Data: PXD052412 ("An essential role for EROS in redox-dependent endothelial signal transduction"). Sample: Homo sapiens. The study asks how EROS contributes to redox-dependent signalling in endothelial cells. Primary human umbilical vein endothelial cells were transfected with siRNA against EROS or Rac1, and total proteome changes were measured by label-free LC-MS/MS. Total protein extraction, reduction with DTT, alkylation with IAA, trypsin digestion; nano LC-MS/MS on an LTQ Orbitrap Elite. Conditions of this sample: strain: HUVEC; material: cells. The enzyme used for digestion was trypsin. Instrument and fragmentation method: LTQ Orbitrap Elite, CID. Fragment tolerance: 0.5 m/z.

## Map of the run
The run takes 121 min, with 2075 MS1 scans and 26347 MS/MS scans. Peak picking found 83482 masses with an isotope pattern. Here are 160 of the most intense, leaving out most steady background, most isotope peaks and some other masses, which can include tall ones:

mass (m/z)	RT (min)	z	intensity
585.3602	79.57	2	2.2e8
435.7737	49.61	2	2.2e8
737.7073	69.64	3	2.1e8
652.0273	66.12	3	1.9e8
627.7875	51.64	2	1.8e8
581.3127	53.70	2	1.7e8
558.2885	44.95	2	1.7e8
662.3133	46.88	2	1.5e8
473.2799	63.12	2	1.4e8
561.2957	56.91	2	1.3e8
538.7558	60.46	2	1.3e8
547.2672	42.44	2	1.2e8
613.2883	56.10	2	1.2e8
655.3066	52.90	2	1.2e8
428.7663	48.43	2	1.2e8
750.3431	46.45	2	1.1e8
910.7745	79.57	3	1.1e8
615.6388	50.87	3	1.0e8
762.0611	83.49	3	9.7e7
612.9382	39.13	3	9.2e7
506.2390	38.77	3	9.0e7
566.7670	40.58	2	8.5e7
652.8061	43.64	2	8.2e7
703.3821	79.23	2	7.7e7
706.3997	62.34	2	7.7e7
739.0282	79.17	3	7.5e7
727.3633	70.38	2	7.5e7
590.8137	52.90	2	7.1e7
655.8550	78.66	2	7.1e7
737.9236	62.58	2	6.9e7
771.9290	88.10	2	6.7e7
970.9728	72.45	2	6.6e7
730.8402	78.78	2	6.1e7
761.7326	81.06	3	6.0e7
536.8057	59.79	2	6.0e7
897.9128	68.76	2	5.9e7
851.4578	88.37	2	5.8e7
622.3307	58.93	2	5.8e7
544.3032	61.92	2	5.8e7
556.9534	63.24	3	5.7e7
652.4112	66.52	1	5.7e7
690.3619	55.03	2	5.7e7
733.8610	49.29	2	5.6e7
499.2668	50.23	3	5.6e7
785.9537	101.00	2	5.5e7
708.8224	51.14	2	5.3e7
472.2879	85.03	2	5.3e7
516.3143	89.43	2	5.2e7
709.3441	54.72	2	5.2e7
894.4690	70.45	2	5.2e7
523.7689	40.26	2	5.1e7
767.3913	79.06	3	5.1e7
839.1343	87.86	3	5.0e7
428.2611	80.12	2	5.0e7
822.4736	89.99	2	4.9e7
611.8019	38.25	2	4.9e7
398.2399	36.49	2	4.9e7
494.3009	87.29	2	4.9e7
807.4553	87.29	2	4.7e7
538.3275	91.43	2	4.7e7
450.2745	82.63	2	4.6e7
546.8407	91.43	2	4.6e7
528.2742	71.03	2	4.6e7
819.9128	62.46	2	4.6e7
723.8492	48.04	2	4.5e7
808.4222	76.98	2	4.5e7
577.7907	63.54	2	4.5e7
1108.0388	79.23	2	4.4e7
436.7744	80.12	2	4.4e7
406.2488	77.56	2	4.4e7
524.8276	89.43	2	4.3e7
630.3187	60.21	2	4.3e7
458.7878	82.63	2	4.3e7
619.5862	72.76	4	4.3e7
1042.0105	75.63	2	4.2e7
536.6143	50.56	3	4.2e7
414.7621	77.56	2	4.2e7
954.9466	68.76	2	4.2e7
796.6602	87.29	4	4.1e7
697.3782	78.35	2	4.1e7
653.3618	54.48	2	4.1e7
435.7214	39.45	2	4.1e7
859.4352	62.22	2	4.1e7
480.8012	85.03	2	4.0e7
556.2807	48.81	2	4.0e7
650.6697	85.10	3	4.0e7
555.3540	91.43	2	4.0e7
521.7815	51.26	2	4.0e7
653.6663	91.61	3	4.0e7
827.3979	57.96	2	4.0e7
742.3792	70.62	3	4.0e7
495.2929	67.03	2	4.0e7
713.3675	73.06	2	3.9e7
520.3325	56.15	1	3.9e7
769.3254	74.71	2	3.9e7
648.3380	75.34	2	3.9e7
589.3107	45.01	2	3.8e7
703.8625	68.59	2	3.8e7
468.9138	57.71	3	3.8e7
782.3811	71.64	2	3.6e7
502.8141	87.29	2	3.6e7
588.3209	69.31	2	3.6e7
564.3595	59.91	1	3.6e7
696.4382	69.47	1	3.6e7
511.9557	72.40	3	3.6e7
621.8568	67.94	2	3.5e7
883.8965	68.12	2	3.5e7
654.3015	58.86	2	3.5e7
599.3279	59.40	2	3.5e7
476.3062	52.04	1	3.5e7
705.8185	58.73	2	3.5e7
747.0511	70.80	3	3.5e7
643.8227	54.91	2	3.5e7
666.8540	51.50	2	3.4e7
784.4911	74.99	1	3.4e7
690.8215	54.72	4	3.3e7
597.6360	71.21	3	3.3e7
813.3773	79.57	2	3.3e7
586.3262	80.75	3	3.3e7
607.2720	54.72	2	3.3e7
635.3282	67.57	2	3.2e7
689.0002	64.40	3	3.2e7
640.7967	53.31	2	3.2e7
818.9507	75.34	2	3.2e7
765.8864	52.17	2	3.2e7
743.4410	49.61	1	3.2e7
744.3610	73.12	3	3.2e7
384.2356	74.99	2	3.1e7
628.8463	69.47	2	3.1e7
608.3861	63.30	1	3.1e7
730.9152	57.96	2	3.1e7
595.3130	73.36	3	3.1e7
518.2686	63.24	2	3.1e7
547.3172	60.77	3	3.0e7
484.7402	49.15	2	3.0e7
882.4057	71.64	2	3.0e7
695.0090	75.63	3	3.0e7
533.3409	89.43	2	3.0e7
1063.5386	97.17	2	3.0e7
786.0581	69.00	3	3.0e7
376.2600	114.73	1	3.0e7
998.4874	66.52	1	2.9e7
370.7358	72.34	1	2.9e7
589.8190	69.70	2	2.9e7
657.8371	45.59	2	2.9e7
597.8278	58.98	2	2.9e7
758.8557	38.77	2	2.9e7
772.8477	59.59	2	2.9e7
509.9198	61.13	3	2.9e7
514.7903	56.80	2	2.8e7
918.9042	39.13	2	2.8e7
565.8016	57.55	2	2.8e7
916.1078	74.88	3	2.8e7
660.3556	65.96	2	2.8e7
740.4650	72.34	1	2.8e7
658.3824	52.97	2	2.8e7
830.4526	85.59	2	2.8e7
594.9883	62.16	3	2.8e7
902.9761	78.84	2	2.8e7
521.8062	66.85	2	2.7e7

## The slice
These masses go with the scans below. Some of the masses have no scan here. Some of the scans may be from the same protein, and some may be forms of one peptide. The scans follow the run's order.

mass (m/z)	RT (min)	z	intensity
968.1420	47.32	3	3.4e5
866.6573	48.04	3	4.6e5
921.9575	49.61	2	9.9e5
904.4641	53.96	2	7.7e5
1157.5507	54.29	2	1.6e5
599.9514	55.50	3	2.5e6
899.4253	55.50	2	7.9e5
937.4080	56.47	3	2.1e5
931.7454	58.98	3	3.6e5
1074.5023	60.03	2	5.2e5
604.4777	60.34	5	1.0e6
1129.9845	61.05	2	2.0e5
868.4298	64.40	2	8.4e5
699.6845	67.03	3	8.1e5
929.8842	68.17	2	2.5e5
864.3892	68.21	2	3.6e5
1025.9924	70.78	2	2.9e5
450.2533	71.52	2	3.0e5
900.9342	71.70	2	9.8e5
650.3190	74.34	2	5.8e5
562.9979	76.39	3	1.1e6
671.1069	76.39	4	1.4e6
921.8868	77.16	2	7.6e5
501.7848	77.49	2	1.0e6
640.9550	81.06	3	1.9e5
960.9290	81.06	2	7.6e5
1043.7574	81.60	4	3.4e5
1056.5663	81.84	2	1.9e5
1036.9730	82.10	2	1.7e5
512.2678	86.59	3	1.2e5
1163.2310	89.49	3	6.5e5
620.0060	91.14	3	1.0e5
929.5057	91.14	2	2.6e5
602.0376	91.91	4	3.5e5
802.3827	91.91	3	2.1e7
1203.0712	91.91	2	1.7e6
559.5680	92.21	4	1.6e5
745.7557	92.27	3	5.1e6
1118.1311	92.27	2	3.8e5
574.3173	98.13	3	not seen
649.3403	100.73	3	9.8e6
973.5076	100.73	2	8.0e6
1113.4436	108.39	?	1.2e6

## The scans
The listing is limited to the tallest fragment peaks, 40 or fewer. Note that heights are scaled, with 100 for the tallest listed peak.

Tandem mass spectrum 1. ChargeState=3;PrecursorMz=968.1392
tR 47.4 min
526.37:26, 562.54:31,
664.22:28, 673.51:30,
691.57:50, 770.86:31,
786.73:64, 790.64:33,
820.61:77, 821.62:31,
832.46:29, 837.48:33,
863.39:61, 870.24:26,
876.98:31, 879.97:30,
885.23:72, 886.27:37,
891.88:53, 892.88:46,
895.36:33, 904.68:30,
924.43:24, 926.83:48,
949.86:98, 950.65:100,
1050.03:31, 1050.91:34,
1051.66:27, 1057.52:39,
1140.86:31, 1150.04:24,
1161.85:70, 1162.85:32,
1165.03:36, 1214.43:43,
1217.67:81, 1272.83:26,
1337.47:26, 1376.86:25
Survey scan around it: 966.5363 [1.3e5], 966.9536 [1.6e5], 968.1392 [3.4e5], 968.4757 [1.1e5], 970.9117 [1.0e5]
Peak labels: 790.64 y7; 904.68 y15(2+); 1161.85 y20(2+); 863.39 y22(3+); 1337.47 y23(2+); 924.43 y24(3+); 926.83 b16(2+); 1165.03 b20(2+); 1214.43 b21(2+)
Putative peptide: MPSHQGAEQQ[Deamidated]QQQHHVFISQVVTEK [0.10]; MPSHQGAEQ[Deamidated]QQQQHHVFISQVVTEK [0.10]; MPSHQGAEQQQQQ[Deamidated]HHVFISQVVTEK [0.05]; MPSHQGAEQQQ[Deamidated]QQHHVFISQVVTEK [0.05]; something unlisted [0.70]
These differ only in where the modification sits.
From: Protein transport protein Sec31A (SEC31A, O94979), if the peptide is right

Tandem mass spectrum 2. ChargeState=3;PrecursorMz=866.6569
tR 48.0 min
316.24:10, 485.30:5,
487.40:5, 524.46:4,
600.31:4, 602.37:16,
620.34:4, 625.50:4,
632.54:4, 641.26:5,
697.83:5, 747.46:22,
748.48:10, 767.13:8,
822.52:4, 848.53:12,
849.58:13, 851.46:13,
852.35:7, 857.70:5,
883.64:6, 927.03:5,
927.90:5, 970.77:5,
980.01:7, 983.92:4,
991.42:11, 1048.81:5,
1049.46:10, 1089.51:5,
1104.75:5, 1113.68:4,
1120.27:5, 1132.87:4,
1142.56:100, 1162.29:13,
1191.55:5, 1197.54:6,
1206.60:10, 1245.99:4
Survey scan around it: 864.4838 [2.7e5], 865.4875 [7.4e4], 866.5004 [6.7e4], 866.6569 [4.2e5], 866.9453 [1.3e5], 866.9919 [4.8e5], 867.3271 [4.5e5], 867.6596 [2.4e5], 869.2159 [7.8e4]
Peak labels: 851.46 y7; 697.83 y11(2+); 747.46 y12(2+); 927.03 y15(2+); 991.42 y16(2+); 1048.81 y17(2+); 1113.68 y18(2+); 1206.60 y20(2+); 316.24 b2; 1162.29 b19(2+); 1132.87 y19-H2O(2+); 1197.54 y20-H2O(2+); 852.35 y7 13C
Putative peptide: WEGEDEDEDVKDNWDDDDDEK [0.99]
From: Eukaryotic translation initiation factor 3 subunit J (EIF3J, O75822)

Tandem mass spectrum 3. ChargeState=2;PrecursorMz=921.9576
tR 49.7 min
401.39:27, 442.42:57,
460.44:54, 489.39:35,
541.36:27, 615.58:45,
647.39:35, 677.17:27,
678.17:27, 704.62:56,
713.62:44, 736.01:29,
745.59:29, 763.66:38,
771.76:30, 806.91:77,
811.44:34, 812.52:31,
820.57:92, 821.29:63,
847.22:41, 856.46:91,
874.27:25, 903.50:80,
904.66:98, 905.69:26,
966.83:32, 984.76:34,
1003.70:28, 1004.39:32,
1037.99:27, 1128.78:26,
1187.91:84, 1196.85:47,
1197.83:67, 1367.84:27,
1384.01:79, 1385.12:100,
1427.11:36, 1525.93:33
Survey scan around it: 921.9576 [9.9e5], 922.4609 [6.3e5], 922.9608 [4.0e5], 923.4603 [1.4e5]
Peak labels: 489.39 y5; 647.39 y7; 1187.91 y12; 1384.01 y14; 460.44 b5; 1196.85 b12; 678.17 b14(2+); 713.62 b15(2+); 820.57 b17(2+); 401.39 y4-NH3; 442.42 b5-H2O
Putative peptide: VGDSTPVSEKPVSAAVDAN [0.45]; something unlisted [0.55]
From: Golgi reassembly-stacking protein 2 (GORASP2, Q9H8Y8), if the peptide is right

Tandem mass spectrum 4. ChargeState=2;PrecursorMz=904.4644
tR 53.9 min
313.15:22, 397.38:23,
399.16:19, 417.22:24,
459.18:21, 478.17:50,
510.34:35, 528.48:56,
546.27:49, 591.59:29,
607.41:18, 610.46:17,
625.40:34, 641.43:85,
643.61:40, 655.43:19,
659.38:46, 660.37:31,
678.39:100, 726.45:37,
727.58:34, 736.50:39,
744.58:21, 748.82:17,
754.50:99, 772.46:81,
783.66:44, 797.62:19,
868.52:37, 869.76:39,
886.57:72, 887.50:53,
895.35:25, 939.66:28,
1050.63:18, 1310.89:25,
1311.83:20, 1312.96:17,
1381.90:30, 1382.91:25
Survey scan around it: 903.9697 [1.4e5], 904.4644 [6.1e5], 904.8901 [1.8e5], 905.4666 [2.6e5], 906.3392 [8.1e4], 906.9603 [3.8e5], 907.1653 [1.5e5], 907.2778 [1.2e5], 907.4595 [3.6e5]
Peak labels: 655.43 y5; 726.45 y6; 797.62 y7; 868.52 y8; 939.66 y9; 748.82 y14(2+); 313.15 b3; 869.76 b8; 1050.63 y10-NH3; 895.35 p-H2O(2+)
Putative peptide: LQALAN[Deamidated]EQAAAAHELEK [0.60]; LQALANEQ[Deamidated]AAAAHELEK [0.25]
These differ only in where the modification sits.
From: Kinectin (KTN1, Q86UP2)

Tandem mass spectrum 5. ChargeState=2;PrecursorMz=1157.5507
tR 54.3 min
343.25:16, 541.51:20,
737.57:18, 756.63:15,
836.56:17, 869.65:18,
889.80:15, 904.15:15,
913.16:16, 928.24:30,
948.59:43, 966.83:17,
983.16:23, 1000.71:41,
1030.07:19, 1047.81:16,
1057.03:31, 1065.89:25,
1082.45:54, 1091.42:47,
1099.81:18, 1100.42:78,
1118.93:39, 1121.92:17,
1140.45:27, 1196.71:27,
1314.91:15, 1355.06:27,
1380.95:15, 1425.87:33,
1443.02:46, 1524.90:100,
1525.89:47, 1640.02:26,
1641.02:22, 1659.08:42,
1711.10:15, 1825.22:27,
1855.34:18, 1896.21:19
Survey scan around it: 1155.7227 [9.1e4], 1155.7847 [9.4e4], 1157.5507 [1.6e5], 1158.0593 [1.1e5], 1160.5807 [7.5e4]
Peak labels: 889.80 y9; 1118.93 y12; 1314.91 y14; 1443.02 y15; 1659.08 y17; 1855.34 y19; 928.24 y19(2+); 1000.71 b10; 1196.71 b12; 1355.06 b14; 1425.87 b15; 1524.90 b16; 1640.02 b17; 1711.10 b18; 1825.22 b19; 913.16 b19(2+); 1896.21 b20; 948.59 b20(2+); 1100.42 b23(2+); 1525.89 b16 13C; 1641.02 b17 13C
Putative peptide: VGDSTPVSEKPVSAAVDANASESP [0.90]
From: Golgi reassembly-stacking protein 2 (GORASP2, Q9H8Y8)

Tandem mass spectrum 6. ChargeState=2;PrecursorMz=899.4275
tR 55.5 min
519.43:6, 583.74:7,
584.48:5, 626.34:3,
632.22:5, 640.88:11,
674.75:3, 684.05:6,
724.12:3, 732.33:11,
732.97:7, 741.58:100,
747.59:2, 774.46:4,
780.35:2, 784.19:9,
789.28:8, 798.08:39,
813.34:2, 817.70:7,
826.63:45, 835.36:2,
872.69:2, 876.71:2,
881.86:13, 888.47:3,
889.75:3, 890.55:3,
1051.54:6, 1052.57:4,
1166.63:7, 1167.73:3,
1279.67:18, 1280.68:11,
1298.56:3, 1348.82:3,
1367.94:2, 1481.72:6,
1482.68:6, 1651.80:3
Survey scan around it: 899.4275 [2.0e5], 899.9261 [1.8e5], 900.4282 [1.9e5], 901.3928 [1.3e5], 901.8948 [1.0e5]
Peak labels: 519.43 y5; 747.59 y7; 1298.56 y11; 813.34 y14(2+); 774.46 b7; 888.47 b8; 1051.54 b9; 1166.63 b10; 1279.67 b11; 1481.72 b13; 741.58 b13(2+); 798.08 b14(2+); 1651.80 b15; 826.63 b15(2+); 1348.82 b12-H2O; 732.33 b13-H2O(2+); 890.55 p-H2O(2+); 1052.57 b9 13C; 1167.73 b10 13C; 1280.68 b11 13C; 1482.68 b13 13C
Putative peptide: TAVIDHHNYDISDLGQ [0.99]
From: Dolichyl-diphosphooligosaccharide--protein glycosyltransferase 48 kDa subunit (DDOST, P39656)

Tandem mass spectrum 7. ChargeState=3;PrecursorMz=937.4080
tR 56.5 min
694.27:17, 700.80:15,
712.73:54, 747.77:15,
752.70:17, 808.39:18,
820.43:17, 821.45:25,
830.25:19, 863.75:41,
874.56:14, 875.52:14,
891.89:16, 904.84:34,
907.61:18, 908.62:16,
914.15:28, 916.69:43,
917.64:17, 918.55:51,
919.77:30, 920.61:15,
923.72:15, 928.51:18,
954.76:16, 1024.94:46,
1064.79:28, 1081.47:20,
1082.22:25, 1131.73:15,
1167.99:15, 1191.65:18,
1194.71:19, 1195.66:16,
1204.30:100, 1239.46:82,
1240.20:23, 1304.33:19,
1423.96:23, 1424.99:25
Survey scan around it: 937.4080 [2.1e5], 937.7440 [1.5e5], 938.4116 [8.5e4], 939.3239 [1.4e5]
Peak labels: 820.43 y7; 1064.79 y9; 1423.96 y12; 712.73 y12(2+); 1024.94 y18(2+); 1204.30 y22(2+); 1239.46 y23(2+); 1424.99 y12 13C
Putative peptide: M[Oxidation]GQAGSTISN[Deamidated]SHAQPFDFPDDNQNSK [0.35]; M[Oxidation]GQAGSTISNSHAQPFDFPDDN[Deamidated]QNSK [0.25]; M[Oxidation]GQAGSTISNSHAQPFDFPDDNQN[Deamidated]SK [0.10]; M[Oxidation]GQAGSTISNSHAQ[Deamidated]PFDFPDDNQNSK [0.05]; something unlisted [0.25]
These differ only in where the modification sits.
From: Gap junction alpha-1 protein (GJA1, P17302), if the peptide is right

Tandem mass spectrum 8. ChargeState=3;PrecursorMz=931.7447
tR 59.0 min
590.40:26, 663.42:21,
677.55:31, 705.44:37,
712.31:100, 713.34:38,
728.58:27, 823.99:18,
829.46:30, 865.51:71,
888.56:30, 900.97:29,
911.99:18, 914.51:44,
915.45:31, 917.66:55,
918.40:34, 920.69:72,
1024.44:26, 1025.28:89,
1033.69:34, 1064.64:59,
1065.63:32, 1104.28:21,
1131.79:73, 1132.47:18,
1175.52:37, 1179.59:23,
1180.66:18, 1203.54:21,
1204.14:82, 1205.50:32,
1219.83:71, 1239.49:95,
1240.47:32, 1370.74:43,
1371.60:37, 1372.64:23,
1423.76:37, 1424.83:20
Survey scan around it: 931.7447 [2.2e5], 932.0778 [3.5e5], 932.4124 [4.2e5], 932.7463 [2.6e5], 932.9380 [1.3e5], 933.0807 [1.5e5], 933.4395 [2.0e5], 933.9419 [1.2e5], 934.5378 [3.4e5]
Peak labels: 590.40 y5; 705.44 y6; 917.66 y8; 1064.64 y9; 1179.59 y10; 1423.76 y12; 1024.44 y18(2+); 1131.79 y20(2+); 1175.52 y21(2+); 1203.54 y22(2+); 1239.49 y23(2+); 888.56 y25(3+); 1370.74 b14; 865.51 b17(2+); 1065.63 y9 13C; 1180.66 y10 13C; 1371.60 b14 13C; 1424.83 y12 13C
Putative peptide: MGQAGSTISNSHAQPFDFPDDNQNSK [0.90]
From: Gap junction alpha-1 protein (GJA1, P17302)

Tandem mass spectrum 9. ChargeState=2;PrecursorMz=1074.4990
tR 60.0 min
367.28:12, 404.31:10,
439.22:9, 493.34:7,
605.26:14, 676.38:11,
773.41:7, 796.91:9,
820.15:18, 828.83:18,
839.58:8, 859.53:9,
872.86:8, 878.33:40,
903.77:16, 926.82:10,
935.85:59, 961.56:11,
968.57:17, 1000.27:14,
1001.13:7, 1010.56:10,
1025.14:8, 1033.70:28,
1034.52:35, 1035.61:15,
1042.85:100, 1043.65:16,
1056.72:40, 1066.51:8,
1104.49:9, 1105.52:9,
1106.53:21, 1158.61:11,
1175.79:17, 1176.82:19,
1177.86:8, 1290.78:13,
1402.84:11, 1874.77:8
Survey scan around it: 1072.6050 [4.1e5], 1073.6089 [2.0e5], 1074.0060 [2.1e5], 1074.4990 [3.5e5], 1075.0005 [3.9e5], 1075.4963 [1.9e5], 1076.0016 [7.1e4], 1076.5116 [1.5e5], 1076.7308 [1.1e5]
Peak labels: 605.26 y5; 676.38 y6; 839.58 y7; 1033.70 y9; 1104.49 y10; 1175.79 y11; 859.53 b9; 1158.61 y11-NH3; 1290.78 b14-H2O
Putative peptide: SADESGQALLAAGHYASDEVR picked at isotope +1 [0.75]; something unlisted [0.25]
From: Spectrin alpha chain, non-erythrocytic 1 (SPTAN1, Q13813), if the peptide is right

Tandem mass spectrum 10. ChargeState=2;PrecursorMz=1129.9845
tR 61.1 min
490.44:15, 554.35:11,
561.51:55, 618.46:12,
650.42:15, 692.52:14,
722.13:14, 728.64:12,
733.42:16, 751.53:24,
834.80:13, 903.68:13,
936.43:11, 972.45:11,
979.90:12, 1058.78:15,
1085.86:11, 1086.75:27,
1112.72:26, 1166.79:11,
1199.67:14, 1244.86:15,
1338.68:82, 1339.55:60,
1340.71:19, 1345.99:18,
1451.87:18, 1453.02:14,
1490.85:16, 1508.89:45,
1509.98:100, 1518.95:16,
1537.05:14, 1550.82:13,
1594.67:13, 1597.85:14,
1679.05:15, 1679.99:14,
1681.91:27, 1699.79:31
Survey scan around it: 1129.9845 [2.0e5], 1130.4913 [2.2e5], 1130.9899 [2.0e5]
Peak labels: 561.51 y5; 692.52 y6; 936.43 y8; 1166.79 y10; 1338.68 y12; 1451.87 y13; 1508.89 y14; 1679.05 y16; 1086.75 y21(2+); 751.53 b8; 1490.85 y14-H2O; 733.42 b8-H2O; 903.68 b10-H2O; 1339.55 y12 13C; 1453.02 y13 13C; 1679.99 y16 13C
Putative peptide: SGYSDAGLGLGDETDEMPSTEK [0.90]
From: Filamin-C (FLNC, Q14315)

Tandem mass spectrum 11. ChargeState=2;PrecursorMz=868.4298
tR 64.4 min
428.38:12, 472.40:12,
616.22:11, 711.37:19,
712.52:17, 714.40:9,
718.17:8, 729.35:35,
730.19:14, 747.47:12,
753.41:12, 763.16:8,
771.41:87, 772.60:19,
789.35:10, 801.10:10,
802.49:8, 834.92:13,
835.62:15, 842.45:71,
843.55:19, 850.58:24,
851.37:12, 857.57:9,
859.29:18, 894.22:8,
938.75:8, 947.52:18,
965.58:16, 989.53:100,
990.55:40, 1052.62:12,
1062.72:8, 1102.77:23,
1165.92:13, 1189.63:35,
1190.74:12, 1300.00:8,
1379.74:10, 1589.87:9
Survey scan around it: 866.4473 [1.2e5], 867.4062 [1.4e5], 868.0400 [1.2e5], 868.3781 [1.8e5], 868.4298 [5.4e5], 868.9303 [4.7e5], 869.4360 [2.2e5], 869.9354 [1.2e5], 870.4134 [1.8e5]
Peak labels: 472.40 y4; 714.40 y6; 771.41 y7; 842.45 y8; 989.53 y9; 1102.77 y10; 1189.63 y11; 789.35 y15(2+); 747.47 b8; 894.22 b9; 965.58 b10; 1379.74 b14; 1589.87 b16; 753.41 y7-H2O; 428.38 b5-H2O; 616.22 b7-H2O; 729.35 b8-H2O; 947.52 b10-H2O; 859.29 p-H2O(2+); 730.19 b8-H2O 13C; 772.60 y7 13C; 843.55 y8 13C; 990.55 y9 13C; 1190.74 y11 13C
Putative peptide: SATADTSIFAGQNDPLK [0.99]
From: Microtubule-associated protein 4 (MAP4, P27816)

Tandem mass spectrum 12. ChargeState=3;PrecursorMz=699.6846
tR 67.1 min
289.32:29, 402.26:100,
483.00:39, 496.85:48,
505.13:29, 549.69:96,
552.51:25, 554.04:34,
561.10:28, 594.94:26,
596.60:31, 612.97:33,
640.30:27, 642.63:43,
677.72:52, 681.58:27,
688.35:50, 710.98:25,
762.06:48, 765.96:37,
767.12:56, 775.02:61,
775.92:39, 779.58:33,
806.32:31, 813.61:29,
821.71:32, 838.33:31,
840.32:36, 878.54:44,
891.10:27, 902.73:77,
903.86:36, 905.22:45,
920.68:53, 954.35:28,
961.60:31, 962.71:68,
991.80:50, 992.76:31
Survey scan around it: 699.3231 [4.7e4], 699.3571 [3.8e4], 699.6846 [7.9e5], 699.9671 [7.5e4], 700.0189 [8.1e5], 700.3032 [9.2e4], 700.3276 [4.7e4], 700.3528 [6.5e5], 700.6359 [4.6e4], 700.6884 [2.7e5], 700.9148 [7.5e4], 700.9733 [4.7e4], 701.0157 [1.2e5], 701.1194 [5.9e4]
Peak labels: 496.85 y10(2+); 561.10 y12(2+); 991.80 y20(2+); 710.98 b15(2+); 905.22 b19(2+); 961.60 b20(2+)
Putative peptide: LSLQNCCLTGAGCGVLSSTLR picked at isotope +1 [0.30]; something unlisted [0.70]
From: Ribonuclease inhibitor (RNH1, P13489), if the peptide is right

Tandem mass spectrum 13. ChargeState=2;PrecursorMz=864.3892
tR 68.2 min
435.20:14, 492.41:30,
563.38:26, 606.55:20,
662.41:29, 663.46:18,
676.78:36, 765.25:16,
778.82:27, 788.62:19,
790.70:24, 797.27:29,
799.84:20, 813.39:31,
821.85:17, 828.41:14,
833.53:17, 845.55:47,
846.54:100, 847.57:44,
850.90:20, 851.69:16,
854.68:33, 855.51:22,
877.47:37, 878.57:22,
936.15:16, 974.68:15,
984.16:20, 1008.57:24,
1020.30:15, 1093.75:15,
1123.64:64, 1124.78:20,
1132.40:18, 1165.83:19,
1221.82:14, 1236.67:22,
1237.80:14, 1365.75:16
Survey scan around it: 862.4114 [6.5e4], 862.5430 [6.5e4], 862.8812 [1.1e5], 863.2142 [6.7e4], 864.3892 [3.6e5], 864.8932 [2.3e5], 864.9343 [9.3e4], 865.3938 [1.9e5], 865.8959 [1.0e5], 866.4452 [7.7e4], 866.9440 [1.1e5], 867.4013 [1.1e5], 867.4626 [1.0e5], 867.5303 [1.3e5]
Peak labels: 435.20 y3; 563.38 y4; 676.78 y5; 790.70 y6; 877.47 y7; 1008.57 y8; 1123.64 y9; 1236.67 y10; 1365.75 y11; 492.41 b4; 1165.83 b10; 833.53 b7-H2O; 878.57 y7 13C; 1124.78 y9 13C; 1237.80 y10 13C
Putative peptide: TFNEIDMSNIQEMR [0.99]
From: Dihydrolipoyllysine-residue succinyltransferase component of 2-oxoglutarate dehydrogenase complex, mitochondrial (DLST, P36957)

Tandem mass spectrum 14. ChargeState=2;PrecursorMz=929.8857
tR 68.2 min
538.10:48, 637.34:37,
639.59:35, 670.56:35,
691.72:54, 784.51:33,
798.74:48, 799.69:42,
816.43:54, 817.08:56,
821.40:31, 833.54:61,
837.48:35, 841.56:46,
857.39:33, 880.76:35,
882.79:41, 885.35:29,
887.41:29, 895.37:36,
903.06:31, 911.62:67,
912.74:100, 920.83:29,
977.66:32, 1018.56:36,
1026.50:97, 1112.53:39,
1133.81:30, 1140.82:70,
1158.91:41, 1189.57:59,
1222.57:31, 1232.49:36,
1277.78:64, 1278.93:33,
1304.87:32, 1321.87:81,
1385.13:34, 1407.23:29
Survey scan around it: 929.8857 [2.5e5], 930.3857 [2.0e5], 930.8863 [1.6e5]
Peak labels: 538.10 y4; 637.34 y5; 784.51 y6; 841.56 y7; 1026.50 y9; 1189.57 y10; 1304.87 y11; 670.56 b6; 833.54 b7; 1018.56 b9; 1222.57 b11; 1321.87 b12; 920.83 p-H2O(2+)
Putative peptide: APEAWDYGQGFVNEEM[Oxidation] [0.85]; something unlisted [0.15]
From: NADH-cytochrome b5 reductase 3 (CYB5R3, P00387)

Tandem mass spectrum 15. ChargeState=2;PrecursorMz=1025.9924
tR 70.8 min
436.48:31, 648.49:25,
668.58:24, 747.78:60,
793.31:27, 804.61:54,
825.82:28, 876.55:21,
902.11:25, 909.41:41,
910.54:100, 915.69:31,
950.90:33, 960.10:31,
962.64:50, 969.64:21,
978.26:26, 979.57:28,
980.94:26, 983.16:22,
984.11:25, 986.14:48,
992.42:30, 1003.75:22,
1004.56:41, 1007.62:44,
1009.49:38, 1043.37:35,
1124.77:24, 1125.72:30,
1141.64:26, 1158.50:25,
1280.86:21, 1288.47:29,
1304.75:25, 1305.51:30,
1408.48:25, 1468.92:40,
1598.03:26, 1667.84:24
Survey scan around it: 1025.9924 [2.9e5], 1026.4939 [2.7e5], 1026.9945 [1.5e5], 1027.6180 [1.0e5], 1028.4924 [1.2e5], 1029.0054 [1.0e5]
Peak labels: 1141.64 y10; 1304.75 y11; 436.48 b5; 648.49 b7; 747.78 b8; 910.54 b9; 1124.77 b11; 1468.92 b14; 1598.03 b15; 960.10 b18(2+); 1007.62 b10-H2O; 1667.84 b16-NH3
Putative peptide: GAHGIIVVYDVTDQESYAN [0.99]
From: Ras-related protein Rab-1B (RAB1B, Q9H0U4)

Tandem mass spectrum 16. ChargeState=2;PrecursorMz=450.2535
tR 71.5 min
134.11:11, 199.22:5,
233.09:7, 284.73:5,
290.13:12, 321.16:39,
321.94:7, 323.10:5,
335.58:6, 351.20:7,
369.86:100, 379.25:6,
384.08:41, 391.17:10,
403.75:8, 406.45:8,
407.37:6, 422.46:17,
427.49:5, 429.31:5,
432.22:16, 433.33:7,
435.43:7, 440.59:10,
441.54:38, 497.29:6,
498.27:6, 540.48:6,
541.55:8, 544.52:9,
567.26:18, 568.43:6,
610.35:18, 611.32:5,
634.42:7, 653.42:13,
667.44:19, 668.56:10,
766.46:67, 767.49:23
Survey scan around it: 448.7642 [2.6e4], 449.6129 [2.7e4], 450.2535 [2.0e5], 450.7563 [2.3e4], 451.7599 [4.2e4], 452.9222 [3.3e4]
Peak labels: 134.11 y1; 233.09 y2; 290.13 y3; 653.42 y6; 384.08 b3; 497.29 b4; 610.35 b5; 667.44 b6; 766.46 b7; 441.54 p-H2O(2+); 611.32 b5 13C; 668.56 b6 13C; 767.49 b7 13C
Putative peptide: VFHLLGVD [0.99]
From: Purine nucleoside phosphorylase (PNP, P00491)

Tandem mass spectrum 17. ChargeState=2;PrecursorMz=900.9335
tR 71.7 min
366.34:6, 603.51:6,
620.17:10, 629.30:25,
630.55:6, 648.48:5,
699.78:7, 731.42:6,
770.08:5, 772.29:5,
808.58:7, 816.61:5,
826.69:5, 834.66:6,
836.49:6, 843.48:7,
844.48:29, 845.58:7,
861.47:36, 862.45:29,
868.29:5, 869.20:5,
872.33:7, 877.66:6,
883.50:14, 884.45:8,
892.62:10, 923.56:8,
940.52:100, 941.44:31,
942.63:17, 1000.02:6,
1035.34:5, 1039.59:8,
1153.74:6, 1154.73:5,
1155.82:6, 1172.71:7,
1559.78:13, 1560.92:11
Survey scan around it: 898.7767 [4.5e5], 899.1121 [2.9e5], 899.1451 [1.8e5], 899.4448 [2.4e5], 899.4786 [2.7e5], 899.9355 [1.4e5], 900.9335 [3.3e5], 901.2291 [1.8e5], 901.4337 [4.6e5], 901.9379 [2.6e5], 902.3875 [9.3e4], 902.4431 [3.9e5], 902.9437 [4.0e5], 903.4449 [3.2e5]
Peak labels: 629.30 y5; 940.52 y8; 1039.59 y9; 1153.74 y10; 1559.78 y14; 648.48 b6; 861.47 b8; 1172.71 b11; 923.56 y8-NH3; 844.48 b8-NH3 or y15(2+); 941.44 y8 13C; 1560.92 y14 13C
Putative peptide: IQGGYENVPTIDIHMN [0.99]
From: Procollagen-lysine,2-oxoglutarate 5-dioxygenase 1 (PLOD1, Q02809)

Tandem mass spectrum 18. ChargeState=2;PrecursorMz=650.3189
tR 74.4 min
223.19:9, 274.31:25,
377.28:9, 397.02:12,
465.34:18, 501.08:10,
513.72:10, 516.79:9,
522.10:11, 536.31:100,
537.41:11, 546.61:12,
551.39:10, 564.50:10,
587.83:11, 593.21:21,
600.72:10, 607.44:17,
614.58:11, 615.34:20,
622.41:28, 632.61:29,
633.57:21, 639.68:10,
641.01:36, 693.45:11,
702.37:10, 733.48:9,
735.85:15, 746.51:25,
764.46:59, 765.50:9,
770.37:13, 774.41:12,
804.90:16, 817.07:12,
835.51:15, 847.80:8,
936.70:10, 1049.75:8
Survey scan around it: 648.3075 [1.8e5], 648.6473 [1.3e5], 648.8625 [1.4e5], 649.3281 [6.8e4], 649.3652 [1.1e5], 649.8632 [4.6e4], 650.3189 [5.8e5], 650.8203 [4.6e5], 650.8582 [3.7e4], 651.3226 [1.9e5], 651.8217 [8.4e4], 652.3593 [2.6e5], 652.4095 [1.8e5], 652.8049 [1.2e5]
Peak labels: 536.31 y5; 607.44 y6; 835.51 y8; 465.34 b4; 693.45 b6; 764.46 b7; 746.51 b7-H2O; 641.01 p-H2O(2+); 537.41 y5 13C; 765.50 b7 13C
Putative peptide: VTYTPMAPGSYL [0.80]; something unlisted [0.20]
From: Filamin-A (FLNA, P21333), if the peptide is right

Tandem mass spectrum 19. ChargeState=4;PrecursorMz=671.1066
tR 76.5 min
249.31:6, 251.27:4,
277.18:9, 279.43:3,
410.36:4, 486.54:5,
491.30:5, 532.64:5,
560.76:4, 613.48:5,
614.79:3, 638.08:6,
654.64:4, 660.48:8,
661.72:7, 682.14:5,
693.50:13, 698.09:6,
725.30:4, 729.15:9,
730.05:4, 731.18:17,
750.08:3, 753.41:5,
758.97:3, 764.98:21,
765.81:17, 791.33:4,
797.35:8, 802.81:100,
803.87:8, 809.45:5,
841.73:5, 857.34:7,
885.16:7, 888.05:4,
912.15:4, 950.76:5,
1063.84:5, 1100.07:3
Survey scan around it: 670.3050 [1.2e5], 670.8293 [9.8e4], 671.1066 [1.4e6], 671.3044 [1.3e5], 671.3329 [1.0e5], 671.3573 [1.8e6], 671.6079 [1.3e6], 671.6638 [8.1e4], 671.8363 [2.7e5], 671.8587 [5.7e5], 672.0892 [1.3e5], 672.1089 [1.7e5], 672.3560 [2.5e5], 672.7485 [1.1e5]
Peak labels: 613.48 y10(2+); 888.05 y15(2+); 660.48 b13(2+); 729.15 b14(2+); 802.81 y13(2+) or b15(2+)
Putative peptide: SSCNALPFSIGKNHFLLLRFSSSR [0.40]; something unlisted [0.60]
From: Isoform 2 of UPF0561 protein C2orf68 (C2orf68, Q2NKX9-3), if the peptide is right

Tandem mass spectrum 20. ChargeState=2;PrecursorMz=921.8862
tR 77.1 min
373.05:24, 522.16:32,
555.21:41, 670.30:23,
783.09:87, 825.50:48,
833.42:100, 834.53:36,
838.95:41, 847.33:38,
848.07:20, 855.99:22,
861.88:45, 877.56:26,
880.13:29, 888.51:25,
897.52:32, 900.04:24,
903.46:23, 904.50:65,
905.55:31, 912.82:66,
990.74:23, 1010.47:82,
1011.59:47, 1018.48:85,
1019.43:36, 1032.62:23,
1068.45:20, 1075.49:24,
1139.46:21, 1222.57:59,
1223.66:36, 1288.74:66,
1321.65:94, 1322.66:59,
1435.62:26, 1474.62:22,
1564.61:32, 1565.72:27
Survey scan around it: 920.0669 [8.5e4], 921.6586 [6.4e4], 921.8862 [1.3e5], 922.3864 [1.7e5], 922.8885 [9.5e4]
Relative to scan 14, this peptide measures about 16.00 Da lighter. The peaks in common include that scan's b6, b7, b9, b11 and b12. Shifted by that mass: that scan's y4 to 522.16, y7 to 825.50, y9 to 1010.47, y11 to 1288.74.
Peak labels: 522.16 y4; 825.50 y7; 1010.47 y9; 1288.74 y11; 1474.62 y12; 555.21 b5; 670.30 b6; 833.42 b7; 1018.48 b9; 1075.49 b10; 1222.57 b11; 1321.65 b12; 1435.62 b13; 1564.61 b14; 912.82 p-H2O(2+); 834.53 b7 13C; 1011.59 y9 13C; 1019.43 b9 13C; 1223.66 b11 13C; 1322.66 b12 13C; 1565.72 b14 13C
Putative peptide: APEAWDYGQGFVNEEM [0.99]
From: NADH-cytochrome b5 reductase 3 (CYB5R3, P00387)

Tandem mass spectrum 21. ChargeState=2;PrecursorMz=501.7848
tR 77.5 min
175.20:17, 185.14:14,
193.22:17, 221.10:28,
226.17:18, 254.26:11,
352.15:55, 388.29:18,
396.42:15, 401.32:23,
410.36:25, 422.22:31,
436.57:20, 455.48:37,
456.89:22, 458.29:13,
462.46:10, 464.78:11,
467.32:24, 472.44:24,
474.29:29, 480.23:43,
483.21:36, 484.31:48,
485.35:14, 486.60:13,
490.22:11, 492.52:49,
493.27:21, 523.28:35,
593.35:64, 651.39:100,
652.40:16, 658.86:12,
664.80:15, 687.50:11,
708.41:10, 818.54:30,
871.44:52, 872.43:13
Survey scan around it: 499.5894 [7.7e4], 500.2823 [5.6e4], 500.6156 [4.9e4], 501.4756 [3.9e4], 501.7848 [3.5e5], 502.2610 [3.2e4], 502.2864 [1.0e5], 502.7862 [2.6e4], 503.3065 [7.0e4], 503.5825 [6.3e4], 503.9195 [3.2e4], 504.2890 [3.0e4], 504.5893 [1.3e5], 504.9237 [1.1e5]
Peak labels: 352.15 y3; 480.23 y4; 593.35 y5; 818.54 y7; 185.14 b2; 410.36 b4; 523.28 b5; 651.39 b6; 708.41 b7; 871.44 b8; 254.26 a3; 492.52 p-H2O(2+); 652.40 b6 13C; 872.43 b8 13C
Putative peptide: AIPQLQGYL [0.99]
From: Large ribosomal subunit protein eL6 (RPL6, Q02878)

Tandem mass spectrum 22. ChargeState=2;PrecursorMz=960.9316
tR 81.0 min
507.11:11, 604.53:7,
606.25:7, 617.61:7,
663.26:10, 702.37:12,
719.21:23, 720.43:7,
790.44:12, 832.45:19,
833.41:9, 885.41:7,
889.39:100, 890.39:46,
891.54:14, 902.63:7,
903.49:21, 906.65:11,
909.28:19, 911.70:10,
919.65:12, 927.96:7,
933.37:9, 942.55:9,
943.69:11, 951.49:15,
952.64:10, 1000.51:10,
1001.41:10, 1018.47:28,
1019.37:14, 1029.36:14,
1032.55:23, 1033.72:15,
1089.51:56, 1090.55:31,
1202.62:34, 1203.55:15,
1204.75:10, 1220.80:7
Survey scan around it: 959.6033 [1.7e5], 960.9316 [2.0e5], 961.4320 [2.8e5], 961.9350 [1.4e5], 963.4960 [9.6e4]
Peak labels: 606.25 y5; 663.26 y6; 889.39 y8; 1018.47 y9; 1089.51 y10; 1202.62 y11; 832.45 b7; 903.49 b8; 1032.55 b9; 702.37 b6-NH3; 885.41 b8-H2O; 833.41 b7 13C; 890.39 y8 13C; 1019.37 y9 13C; 1033.72 b9 13C; 1090.55 y10 13C; 1203.55 y11 13C
Putative peptide: IDFEDVIAEPEGTHSFD [0.90]
From: Caveolin-1 (CAV1, Q03135)

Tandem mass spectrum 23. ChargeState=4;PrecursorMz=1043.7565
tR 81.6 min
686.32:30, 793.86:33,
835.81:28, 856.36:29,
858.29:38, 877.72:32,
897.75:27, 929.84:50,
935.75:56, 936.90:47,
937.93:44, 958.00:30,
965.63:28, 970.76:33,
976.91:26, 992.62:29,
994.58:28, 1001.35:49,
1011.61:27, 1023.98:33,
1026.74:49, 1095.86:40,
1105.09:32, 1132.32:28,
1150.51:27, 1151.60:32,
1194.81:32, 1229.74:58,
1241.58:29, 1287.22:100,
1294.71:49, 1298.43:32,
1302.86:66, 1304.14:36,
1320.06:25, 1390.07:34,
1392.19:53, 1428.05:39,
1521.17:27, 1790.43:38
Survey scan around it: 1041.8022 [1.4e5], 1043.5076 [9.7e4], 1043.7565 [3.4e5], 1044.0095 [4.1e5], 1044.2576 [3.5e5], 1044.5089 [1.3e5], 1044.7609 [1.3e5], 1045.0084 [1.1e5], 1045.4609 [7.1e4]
Peak labels: 1302.86 y10; 1151.60 y19(2+); 1229.74 y21(2+); 992.62 b17(2+); 1392.19 b24(2+)
Putative peptide: N[Deamidated]TVHDQEHIMEHLEGVINKPEAEMSPQELQLHYFK [0.20]; NTVHDQEHIMEHLEGVINKPEAEMSPQELQLHYFK picked at isotope +1 [0.15]; NTVHDQ[Deamidated]EHIMEHLEGVINKPEAEMSPQELQLHYFK [0.10]; NTVHDQEHIMEHLEGVIN[Deamidated]KPEAEMSPQELQLHYFK [0.05]; something unlisted [0.50]
From: Multiple coagulation factor deficiency protein 2 (MCFD2, Q8NI22), if the peptide is right

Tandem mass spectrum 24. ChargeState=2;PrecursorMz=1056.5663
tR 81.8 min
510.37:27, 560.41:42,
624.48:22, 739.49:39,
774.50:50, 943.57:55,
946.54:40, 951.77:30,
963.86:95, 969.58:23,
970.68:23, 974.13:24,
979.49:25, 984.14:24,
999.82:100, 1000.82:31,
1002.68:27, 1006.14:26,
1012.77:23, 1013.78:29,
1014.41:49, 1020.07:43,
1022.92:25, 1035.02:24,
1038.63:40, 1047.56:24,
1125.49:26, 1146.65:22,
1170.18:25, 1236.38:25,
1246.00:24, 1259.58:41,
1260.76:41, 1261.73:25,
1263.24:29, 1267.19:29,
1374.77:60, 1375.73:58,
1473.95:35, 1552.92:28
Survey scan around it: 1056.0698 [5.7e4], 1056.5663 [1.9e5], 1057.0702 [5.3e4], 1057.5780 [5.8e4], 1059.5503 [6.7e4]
Peak labels: 560.41 y5; 774.50 y7; 1259.58 y12; 1374.77 y13; 1473.95 y14; 999.82 y19(2+); 510.37 b5; 1260.76 y12 13C; 1375.73 y13 13C
Putative peptide: IPEGIQVDSDGLITITTPNK picked at isotope +1 [0.80]; IPEGIQ[Deamidated]VDSDGLITITTPNK [0.05]
The extra dalton could be deamidation or an isotope peak.
From: Elongation factor-like GTPase 1 (EFL1, Q7Z2Z2)

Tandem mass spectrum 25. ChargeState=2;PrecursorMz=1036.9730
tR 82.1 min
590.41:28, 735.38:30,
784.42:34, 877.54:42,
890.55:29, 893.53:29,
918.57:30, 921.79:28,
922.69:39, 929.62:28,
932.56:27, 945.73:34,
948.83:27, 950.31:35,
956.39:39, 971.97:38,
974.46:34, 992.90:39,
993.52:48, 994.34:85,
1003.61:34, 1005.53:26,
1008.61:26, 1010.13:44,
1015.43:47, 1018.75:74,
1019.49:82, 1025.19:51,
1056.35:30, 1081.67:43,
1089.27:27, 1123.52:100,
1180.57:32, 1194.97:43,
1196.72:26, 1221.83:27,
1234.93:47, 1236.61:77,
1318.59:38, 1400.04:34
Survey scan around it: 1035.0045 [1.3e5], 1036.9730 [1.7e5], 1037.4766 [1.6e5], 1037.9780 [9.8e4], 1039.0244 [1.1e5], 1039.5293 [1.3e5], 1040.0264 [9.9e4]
Relative to scan 13, this peptide measures about 345.17 Da heavier. The peaks in common include scan 13's y7, y8, y9 and y10.
Peak labels: 877.54 y7; 1008.61 y8; 1123.52 y9; 1236.61 y10; 950.31 b8; 1196.72 b10; 932.56 b8-H2O
Putative peptide: MLTTFNEIDMSNIQEMR [0.75]; something unlisted [0.25]
From: Dihydrolipoyllysine-residue succinyltransferase component of 2-oxoglutarate dehydrogenase complex, mitochondrial (DLST, P36957), if the peptide is right

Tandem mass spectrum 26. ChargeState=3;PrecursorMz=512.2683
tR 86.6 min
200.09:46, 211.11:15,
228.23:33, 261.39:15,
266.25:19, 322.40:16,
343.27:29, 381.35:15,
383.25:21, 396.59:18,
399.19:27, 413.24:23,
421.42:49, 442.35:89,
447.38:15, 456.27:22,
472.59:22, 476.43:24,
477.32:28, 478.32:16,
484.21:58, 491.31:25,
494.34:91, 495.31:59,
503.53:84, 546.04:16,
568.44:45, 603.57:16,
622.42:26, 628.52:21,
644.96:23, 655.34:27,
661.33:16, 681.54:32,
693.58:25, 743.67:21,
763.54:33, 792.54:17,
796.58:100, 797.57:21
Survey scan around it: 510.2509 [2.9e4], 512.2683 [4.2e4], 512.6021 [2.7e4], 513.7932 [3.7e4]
Peak labels: 442.35 y4; 628.52 y6; 743.67 y7; 644.96 y12(2+); 622.42 b5; 693.58 b6; 792.54 b7; 491.31 b4-H2O
Putative peptide: VFFDIAVDGEPLGR [0.75]; something unlisted [0.25]
From: Peptidyl-prolyl cis-trans isomerase A (PPIA, P62937), if the peptide is right

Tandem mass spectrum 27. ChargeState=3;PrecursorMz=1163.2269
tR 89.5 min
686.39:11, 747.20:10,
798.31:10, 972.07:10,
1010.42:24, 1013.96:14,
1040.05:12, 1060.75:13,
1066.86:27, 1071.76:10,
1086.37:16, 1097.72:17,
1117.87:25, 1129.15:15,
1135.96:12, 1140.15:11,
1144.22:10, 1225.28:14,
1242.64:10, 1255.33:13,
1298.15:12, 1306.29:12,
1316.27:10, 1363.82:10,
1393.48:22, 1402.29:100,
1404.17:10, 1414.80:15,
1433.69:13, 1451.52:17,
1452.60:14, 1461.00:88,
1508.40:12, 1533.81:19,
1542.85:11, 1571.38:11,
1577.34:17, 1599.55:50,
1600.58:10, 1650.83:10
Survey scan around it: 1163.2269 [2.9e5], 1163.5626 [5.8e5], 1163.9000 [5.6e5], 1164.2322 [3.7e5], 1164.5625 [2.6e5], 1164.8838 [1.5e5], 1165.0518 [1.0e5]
Peak labels: 1086.37 y18(2+); 1393.48 y25(2+); 1650.83 y29(2+); 1071.76 b10; 1010.42 b20(2+); 1066.86 b21(2+); 1316.27 b25(2+)
Putative peptide: VSWNITGTVLASSGDDGCVRLWKANYMDNWK picked at isotope +1 [0.70]; something unlisted [0.30]
From: Nucleoporin SEH1 (SEH1L, Q96EE3), if the peptide is right

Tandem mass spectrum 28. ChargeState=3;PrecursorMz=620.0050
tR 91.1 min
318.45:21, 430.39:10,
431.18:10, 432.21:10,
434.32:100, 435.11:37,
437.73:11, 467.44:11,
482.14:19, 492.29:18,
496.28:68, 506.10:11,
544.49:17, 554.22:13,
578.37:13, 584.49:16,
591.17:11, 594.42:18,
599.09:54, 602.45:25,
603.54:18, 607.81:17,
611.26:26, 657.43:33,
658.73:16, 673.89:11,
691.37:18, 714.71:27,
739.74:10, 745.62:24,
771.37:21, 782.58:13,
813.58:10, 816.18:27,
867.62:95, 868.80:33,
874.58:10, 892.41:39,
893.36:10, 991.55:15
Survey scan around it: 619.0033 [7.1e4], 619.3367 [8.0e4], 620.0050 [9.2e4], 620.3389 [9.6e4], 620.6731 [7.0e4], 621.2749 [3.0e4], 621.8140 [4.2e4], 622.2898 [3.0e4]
Peak labels: 431.18 y4; 544.49 y5; 657.43 y6; 867.62 y8; 434.32 y8(2+); 584.49 y11(2+); 813.58 y15(2+); 578.37 b5; 691.37 b6; 892.41 b8; 991.55 b9; 496.28 b9(2+); 714.71 b13(2+); 437.73 b8-H2O(2+); 868.80 y8 13C; 893.36 b8 13C
Putative peptide: MTDETISNVPILILGNK [0.99]
From: Small COPII coat GTPase SAR1A (SAR1A, Q9NR31)

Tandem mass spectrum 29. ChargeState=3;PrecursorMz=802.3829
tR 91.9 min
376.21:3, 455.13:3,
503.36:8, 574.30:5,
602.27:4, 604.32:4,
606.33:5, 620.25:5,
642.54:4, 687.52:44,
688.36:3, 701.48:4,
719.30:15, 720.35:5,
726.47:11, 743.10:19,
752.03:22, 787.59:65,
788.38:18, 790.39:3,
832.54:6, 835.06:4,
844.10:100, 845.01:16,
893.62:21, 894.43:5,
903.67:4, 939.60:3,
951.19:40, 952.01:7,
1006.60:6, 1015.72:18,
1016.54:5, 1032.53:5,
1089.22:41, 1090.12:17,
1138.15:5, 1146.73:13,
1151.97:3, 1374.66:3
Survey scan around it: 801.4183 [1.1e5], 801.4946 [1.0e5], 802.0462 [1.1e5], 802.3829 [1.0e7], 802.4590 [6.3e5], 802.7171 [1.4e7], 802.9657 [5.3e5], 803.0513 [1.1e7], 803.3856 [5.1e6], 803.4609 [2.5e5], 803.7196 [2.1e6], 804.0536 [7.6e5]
Peak labels: 503.36 y4; 574.30 y10(2+); 687.52 y12(2+); 752.03 y13(2+); 787.59 y14(2+); 844.10 y15(2+); 893.62 y16(2+); 951.19 y17(2+); 1015.72 y18(2+); 1089.22 y19(2+); 726.47 y19(3+); 1146.73 y20(2+); 376.21 b3; 620.25 b5; 719.30 b6; 832.54 b7; 1032.53 b9; 743.10 y13-H2O(2+); 835.06 y15-H2O(2+); 1006.60 y18-H2O(2+); 602.27 b5-H2O; 720.35 b6 13C
Putative peptide: IDFEDVIAEPEGTHSFDGIWK [0.99]
From: Caveolin-1 (CAV1, Q03135)

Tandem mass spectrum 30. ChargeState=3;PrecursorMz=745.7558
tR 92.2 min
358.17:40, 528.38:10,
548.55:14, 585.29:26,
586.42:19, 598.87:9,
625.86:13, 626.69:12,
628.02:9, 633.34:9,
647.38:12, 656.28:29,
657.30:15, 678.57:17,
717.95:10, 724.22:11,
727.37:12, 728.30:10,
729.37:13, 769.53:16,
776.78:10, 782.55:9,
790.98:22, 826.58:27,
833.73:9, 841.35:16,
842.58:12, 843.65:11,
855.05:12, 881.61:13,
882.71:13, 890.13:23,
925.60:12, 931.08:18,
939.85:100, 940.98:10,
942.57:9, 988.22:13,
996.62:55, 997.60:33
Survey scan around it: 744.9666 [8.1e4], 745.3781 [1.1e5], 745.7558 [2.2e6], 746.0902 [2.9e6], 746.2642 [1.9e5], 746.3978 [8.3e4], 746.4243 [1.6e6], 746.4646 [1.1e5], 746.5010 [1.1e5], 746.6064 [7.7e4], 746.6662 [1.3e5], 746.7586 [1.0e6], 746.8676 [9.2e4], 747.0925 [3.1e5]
Peak labels: 358.17 y3; 528.38 y5; 585.29 y6; 656.28 y7; 727.37 y8; 841.35 y9; 942.57 y10; 548.55 b10(2+); 647.38 b12(2+); 939.85 b19(2+); 996.62 b20(2+); 657.30 y7 13C
Putative peptide: VFHLLGVDTLVVTNAAGGLNPK [0.99]
From: Purine nucleoside phosphorylase (PNP, P00491)

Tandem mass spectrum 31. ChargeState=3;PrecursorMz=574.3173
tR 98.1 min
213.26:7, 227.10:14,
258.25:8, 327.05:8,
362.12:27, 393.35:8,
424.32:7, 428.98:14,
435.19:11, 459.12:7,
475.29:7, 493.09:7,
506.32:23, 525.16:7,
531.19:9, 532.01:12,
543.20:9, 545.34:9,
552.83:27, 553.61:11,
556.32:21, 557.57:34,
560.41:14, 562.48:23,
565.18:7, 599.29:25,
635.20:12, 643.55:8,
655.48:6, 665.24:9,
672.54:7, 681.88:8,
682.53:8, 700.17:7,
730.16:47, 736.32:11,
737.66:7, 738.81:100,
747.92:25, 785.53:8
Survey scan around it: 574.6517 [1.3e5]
Peak labels: 435.19 y3; 506.32 y4; 635.20 y5; 736.32 y6; 747.92 y13(2+); 227.10 b2; 785.53 b7; 393.35 b7(2+); 428.98 b8(2+); 424.32 y7-H2O(2+); 738.81 y13-H2O(2+); 599.29 y10(2+) or b11-H2O(2+)
Putative peptide: ILLANFLAQ[Deamidated]TEALM[Oxidation]R [0.75]; ILLANFLAQTEALM[Oxidation]R picked at isotope +1 [0.20]
The extra dalton could be deamidation or an isotope peak.
From: Glucose-6-phosphate isomerase (GPI, P06744)

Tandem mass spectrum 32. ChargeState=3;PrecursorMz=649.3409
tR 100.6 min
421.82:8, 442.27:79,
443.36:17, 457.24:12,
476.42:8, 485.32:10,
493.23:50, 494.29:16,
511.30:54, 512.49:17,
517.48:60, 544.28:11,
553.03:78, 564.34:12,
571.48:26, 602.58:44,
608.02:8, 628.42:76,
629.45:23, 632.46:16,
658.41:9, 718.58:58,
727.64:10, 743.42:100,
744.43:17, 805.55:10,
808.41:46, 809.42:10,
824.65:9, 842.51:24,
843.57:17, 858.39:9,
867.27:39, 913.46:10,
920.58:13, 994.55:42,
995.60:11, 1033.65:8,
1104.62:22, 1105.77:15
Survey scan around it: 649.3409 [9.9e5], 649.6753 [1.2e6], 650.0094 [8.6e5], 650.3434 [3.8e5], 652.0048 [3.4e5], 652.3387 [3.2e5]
Peak labels: 442.27 y4; 628.42 y6; 743.42 y7; 842.51 y8; 421.82 y8(2+); 913.46 y9; 457.24 y9(2+); 718.58 y13(2+); 867.27 y16(2+); 511.30 b5; 658.41 b6; 805.55 b7; 920.58 b8; 1033.65 b9; 517.48 b9(2+); 1104.62 b10; 553.03 b10(2+); 602.58 b11(2+); 571.48 y11(2+) or y5; 443.36 y4 13C; 512.49 b5 13C; 629.45 y6 13C; 744.43 y7 13C; 843.57 y8 13C; 1105.77 b10 13C
Putative peptide: VNPTVFFDIAVDGEPLGR [0.99]
From: Peptidyl-prolyl cis-trans isomerase A (PPIA, P62937)

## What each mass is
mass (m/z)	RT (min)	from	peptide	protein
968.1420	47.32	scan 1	MPSHQGAEQQ[Deamidated]QQQHHVFISQVVTEK (only a guess)	SEC31A, if the peptide is right
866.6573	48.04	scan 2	WEGEDEDEDVKDNWDDDDDEK	EIF3J
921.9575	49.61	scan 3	VGDSTPVSEKPVSAAVDAN (only a guess)	GORASP2, if the peptide is right
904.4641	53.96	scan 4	LQALAN[Deamidated]EQAAAAHELEK (site uncertain)	KTN1
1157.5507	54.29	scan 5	VGDSTPVSEKPVSAAVDANASESP	GORASP2
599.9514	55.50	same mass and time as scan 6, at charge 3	TAVIDHHNYDISDLGQ	DDOST
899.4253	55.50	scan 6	TAVIDHHNYDISDLGQ	DDOST
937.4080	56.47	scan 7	M[Oxidation]GQAGSTISN[Deamidated]SHAQPFDFPDDNQNSK (only a guess)	GJA1, if the peptide is right
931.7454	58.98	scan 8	MGQAGSTISNSHAQPFDFPDDNQNSK	GJA1
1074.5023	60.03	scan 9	SADESGQALLAAGHYASDEVR picked at isotope +1 (uncertain)	SPTAN1, if the peptide is right
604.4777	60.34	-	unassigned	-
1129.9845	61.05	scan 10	SGYSDAGLGLGDETDEMPSTEK	FLNC
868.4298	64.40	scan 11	SATADTSIFAGQNDPLK	MAP4
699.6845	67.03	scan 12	LSLQNCCLTGAGCGVLSSTLR picked at isotope +1 (only a guess)	RNH1, if the peptide is right
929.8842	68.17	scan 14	APEAWDYGQGFVNEEM[Oxidation]	CYB5R3
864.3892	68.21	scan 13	TFNEIDMSNIQEMR	DLST
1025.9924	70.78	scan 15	GAHGIIVVYDVTDQESYAN	RAB1B
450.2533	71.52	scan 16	VFHLLGVD	PNP
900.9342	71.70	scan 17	IQGGYENVPTIDIHMN	PLOD1
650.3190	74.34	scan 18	VTYTPMAPGSYL (uncertain)	FLNA, if the peptide is right
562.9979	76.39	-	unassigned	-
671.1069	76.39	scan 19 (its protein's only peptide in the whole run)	SSCNALPFSIGKNHFLLLRFSSSR (only a guess)	C2orf68, if the peptide is right (rests on one peptide)
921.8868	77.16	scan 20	APEAWDYGQGFVNEEM	CYB5R3
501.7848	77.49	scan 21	AIPQLQGYL	RPL6
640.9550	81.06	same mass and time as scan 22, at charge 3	IDFEDVIAEPEGTHSFD	CAV1
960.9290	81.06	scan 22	IDFEDVIAEPEGTHSFD	CAV1
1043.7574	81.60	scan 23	N[Deamidated]TVHDQEHIMEHLEGVINKPEAEMSPQELQLHYFK (only a guess)	MCFD2, if the peptide is right
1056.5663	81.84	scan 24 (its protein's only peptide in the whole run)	IPEGIQVDSDGLITITTPNK picked at isotope +1 (uncertain)	EFL1 (rests on one peptide)
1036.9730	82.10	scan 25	MLTTFNEIDMSNIQEMR (uncertain)	DLST, if the peptide is right
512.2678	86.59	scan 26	VFFDIAVDGEPLGR (uncertain)	PPIA, if the peptide is right
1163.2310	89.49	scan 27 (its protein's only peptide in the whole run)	VSWNITGTVLASSGDDGCVRLWKANYMDNWK picked at isotope +1 (uncertain)	SEH1L, if the peptide is right (rests on one peptide)
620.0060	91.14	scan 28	MTDETISNVPILILGNK	SAR1A
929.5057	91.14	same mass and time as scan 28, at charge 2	MTDETISNVPILILGNK	SAR1A
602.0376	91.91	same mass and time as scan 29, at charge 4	IDFEDVIAEPEGTHSFDGIWK	CAV1
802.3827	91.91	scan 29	IDFEDVIAEPEGTHSFDGIWK	CAV1
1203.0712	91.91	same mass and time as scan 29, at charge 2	IDFEDVIAEPEGTHSFDGIWK	CAV1
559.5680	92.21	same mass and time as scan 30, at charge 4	VFHLLGVDTLVVTNAAGGLNPK	PNP
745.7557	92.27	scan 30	VFHLLGVDTLVVTNAAGGLNPK	PNP
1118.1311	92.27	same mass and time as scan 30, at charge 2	VFHLLGVDTLVVTNAAGGLNPK	PNP
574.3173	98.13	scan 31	ILLANFLAQ[Deamidated]TEALM[Oxidation]R (uncertain)	GPI
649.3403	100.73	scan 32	VNPTVFFDIAVDGEPLGR	PPIA
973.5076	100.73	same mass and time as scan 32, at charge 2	VNPTVFFDIAVDGEPLGR	PPIA
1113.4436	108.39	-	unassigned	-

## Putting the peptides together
- Scans 16 and 30: 2 peptides of Purine nucleoside phosphorylase (PNP, P00491). These scans cover residues 102-123 of its 289 residues.
- Scans 22 and 29: 2 peptides of Caveolin-1 (CAV1, Q03135). These scans cover residues 66-86 of its 178 residues.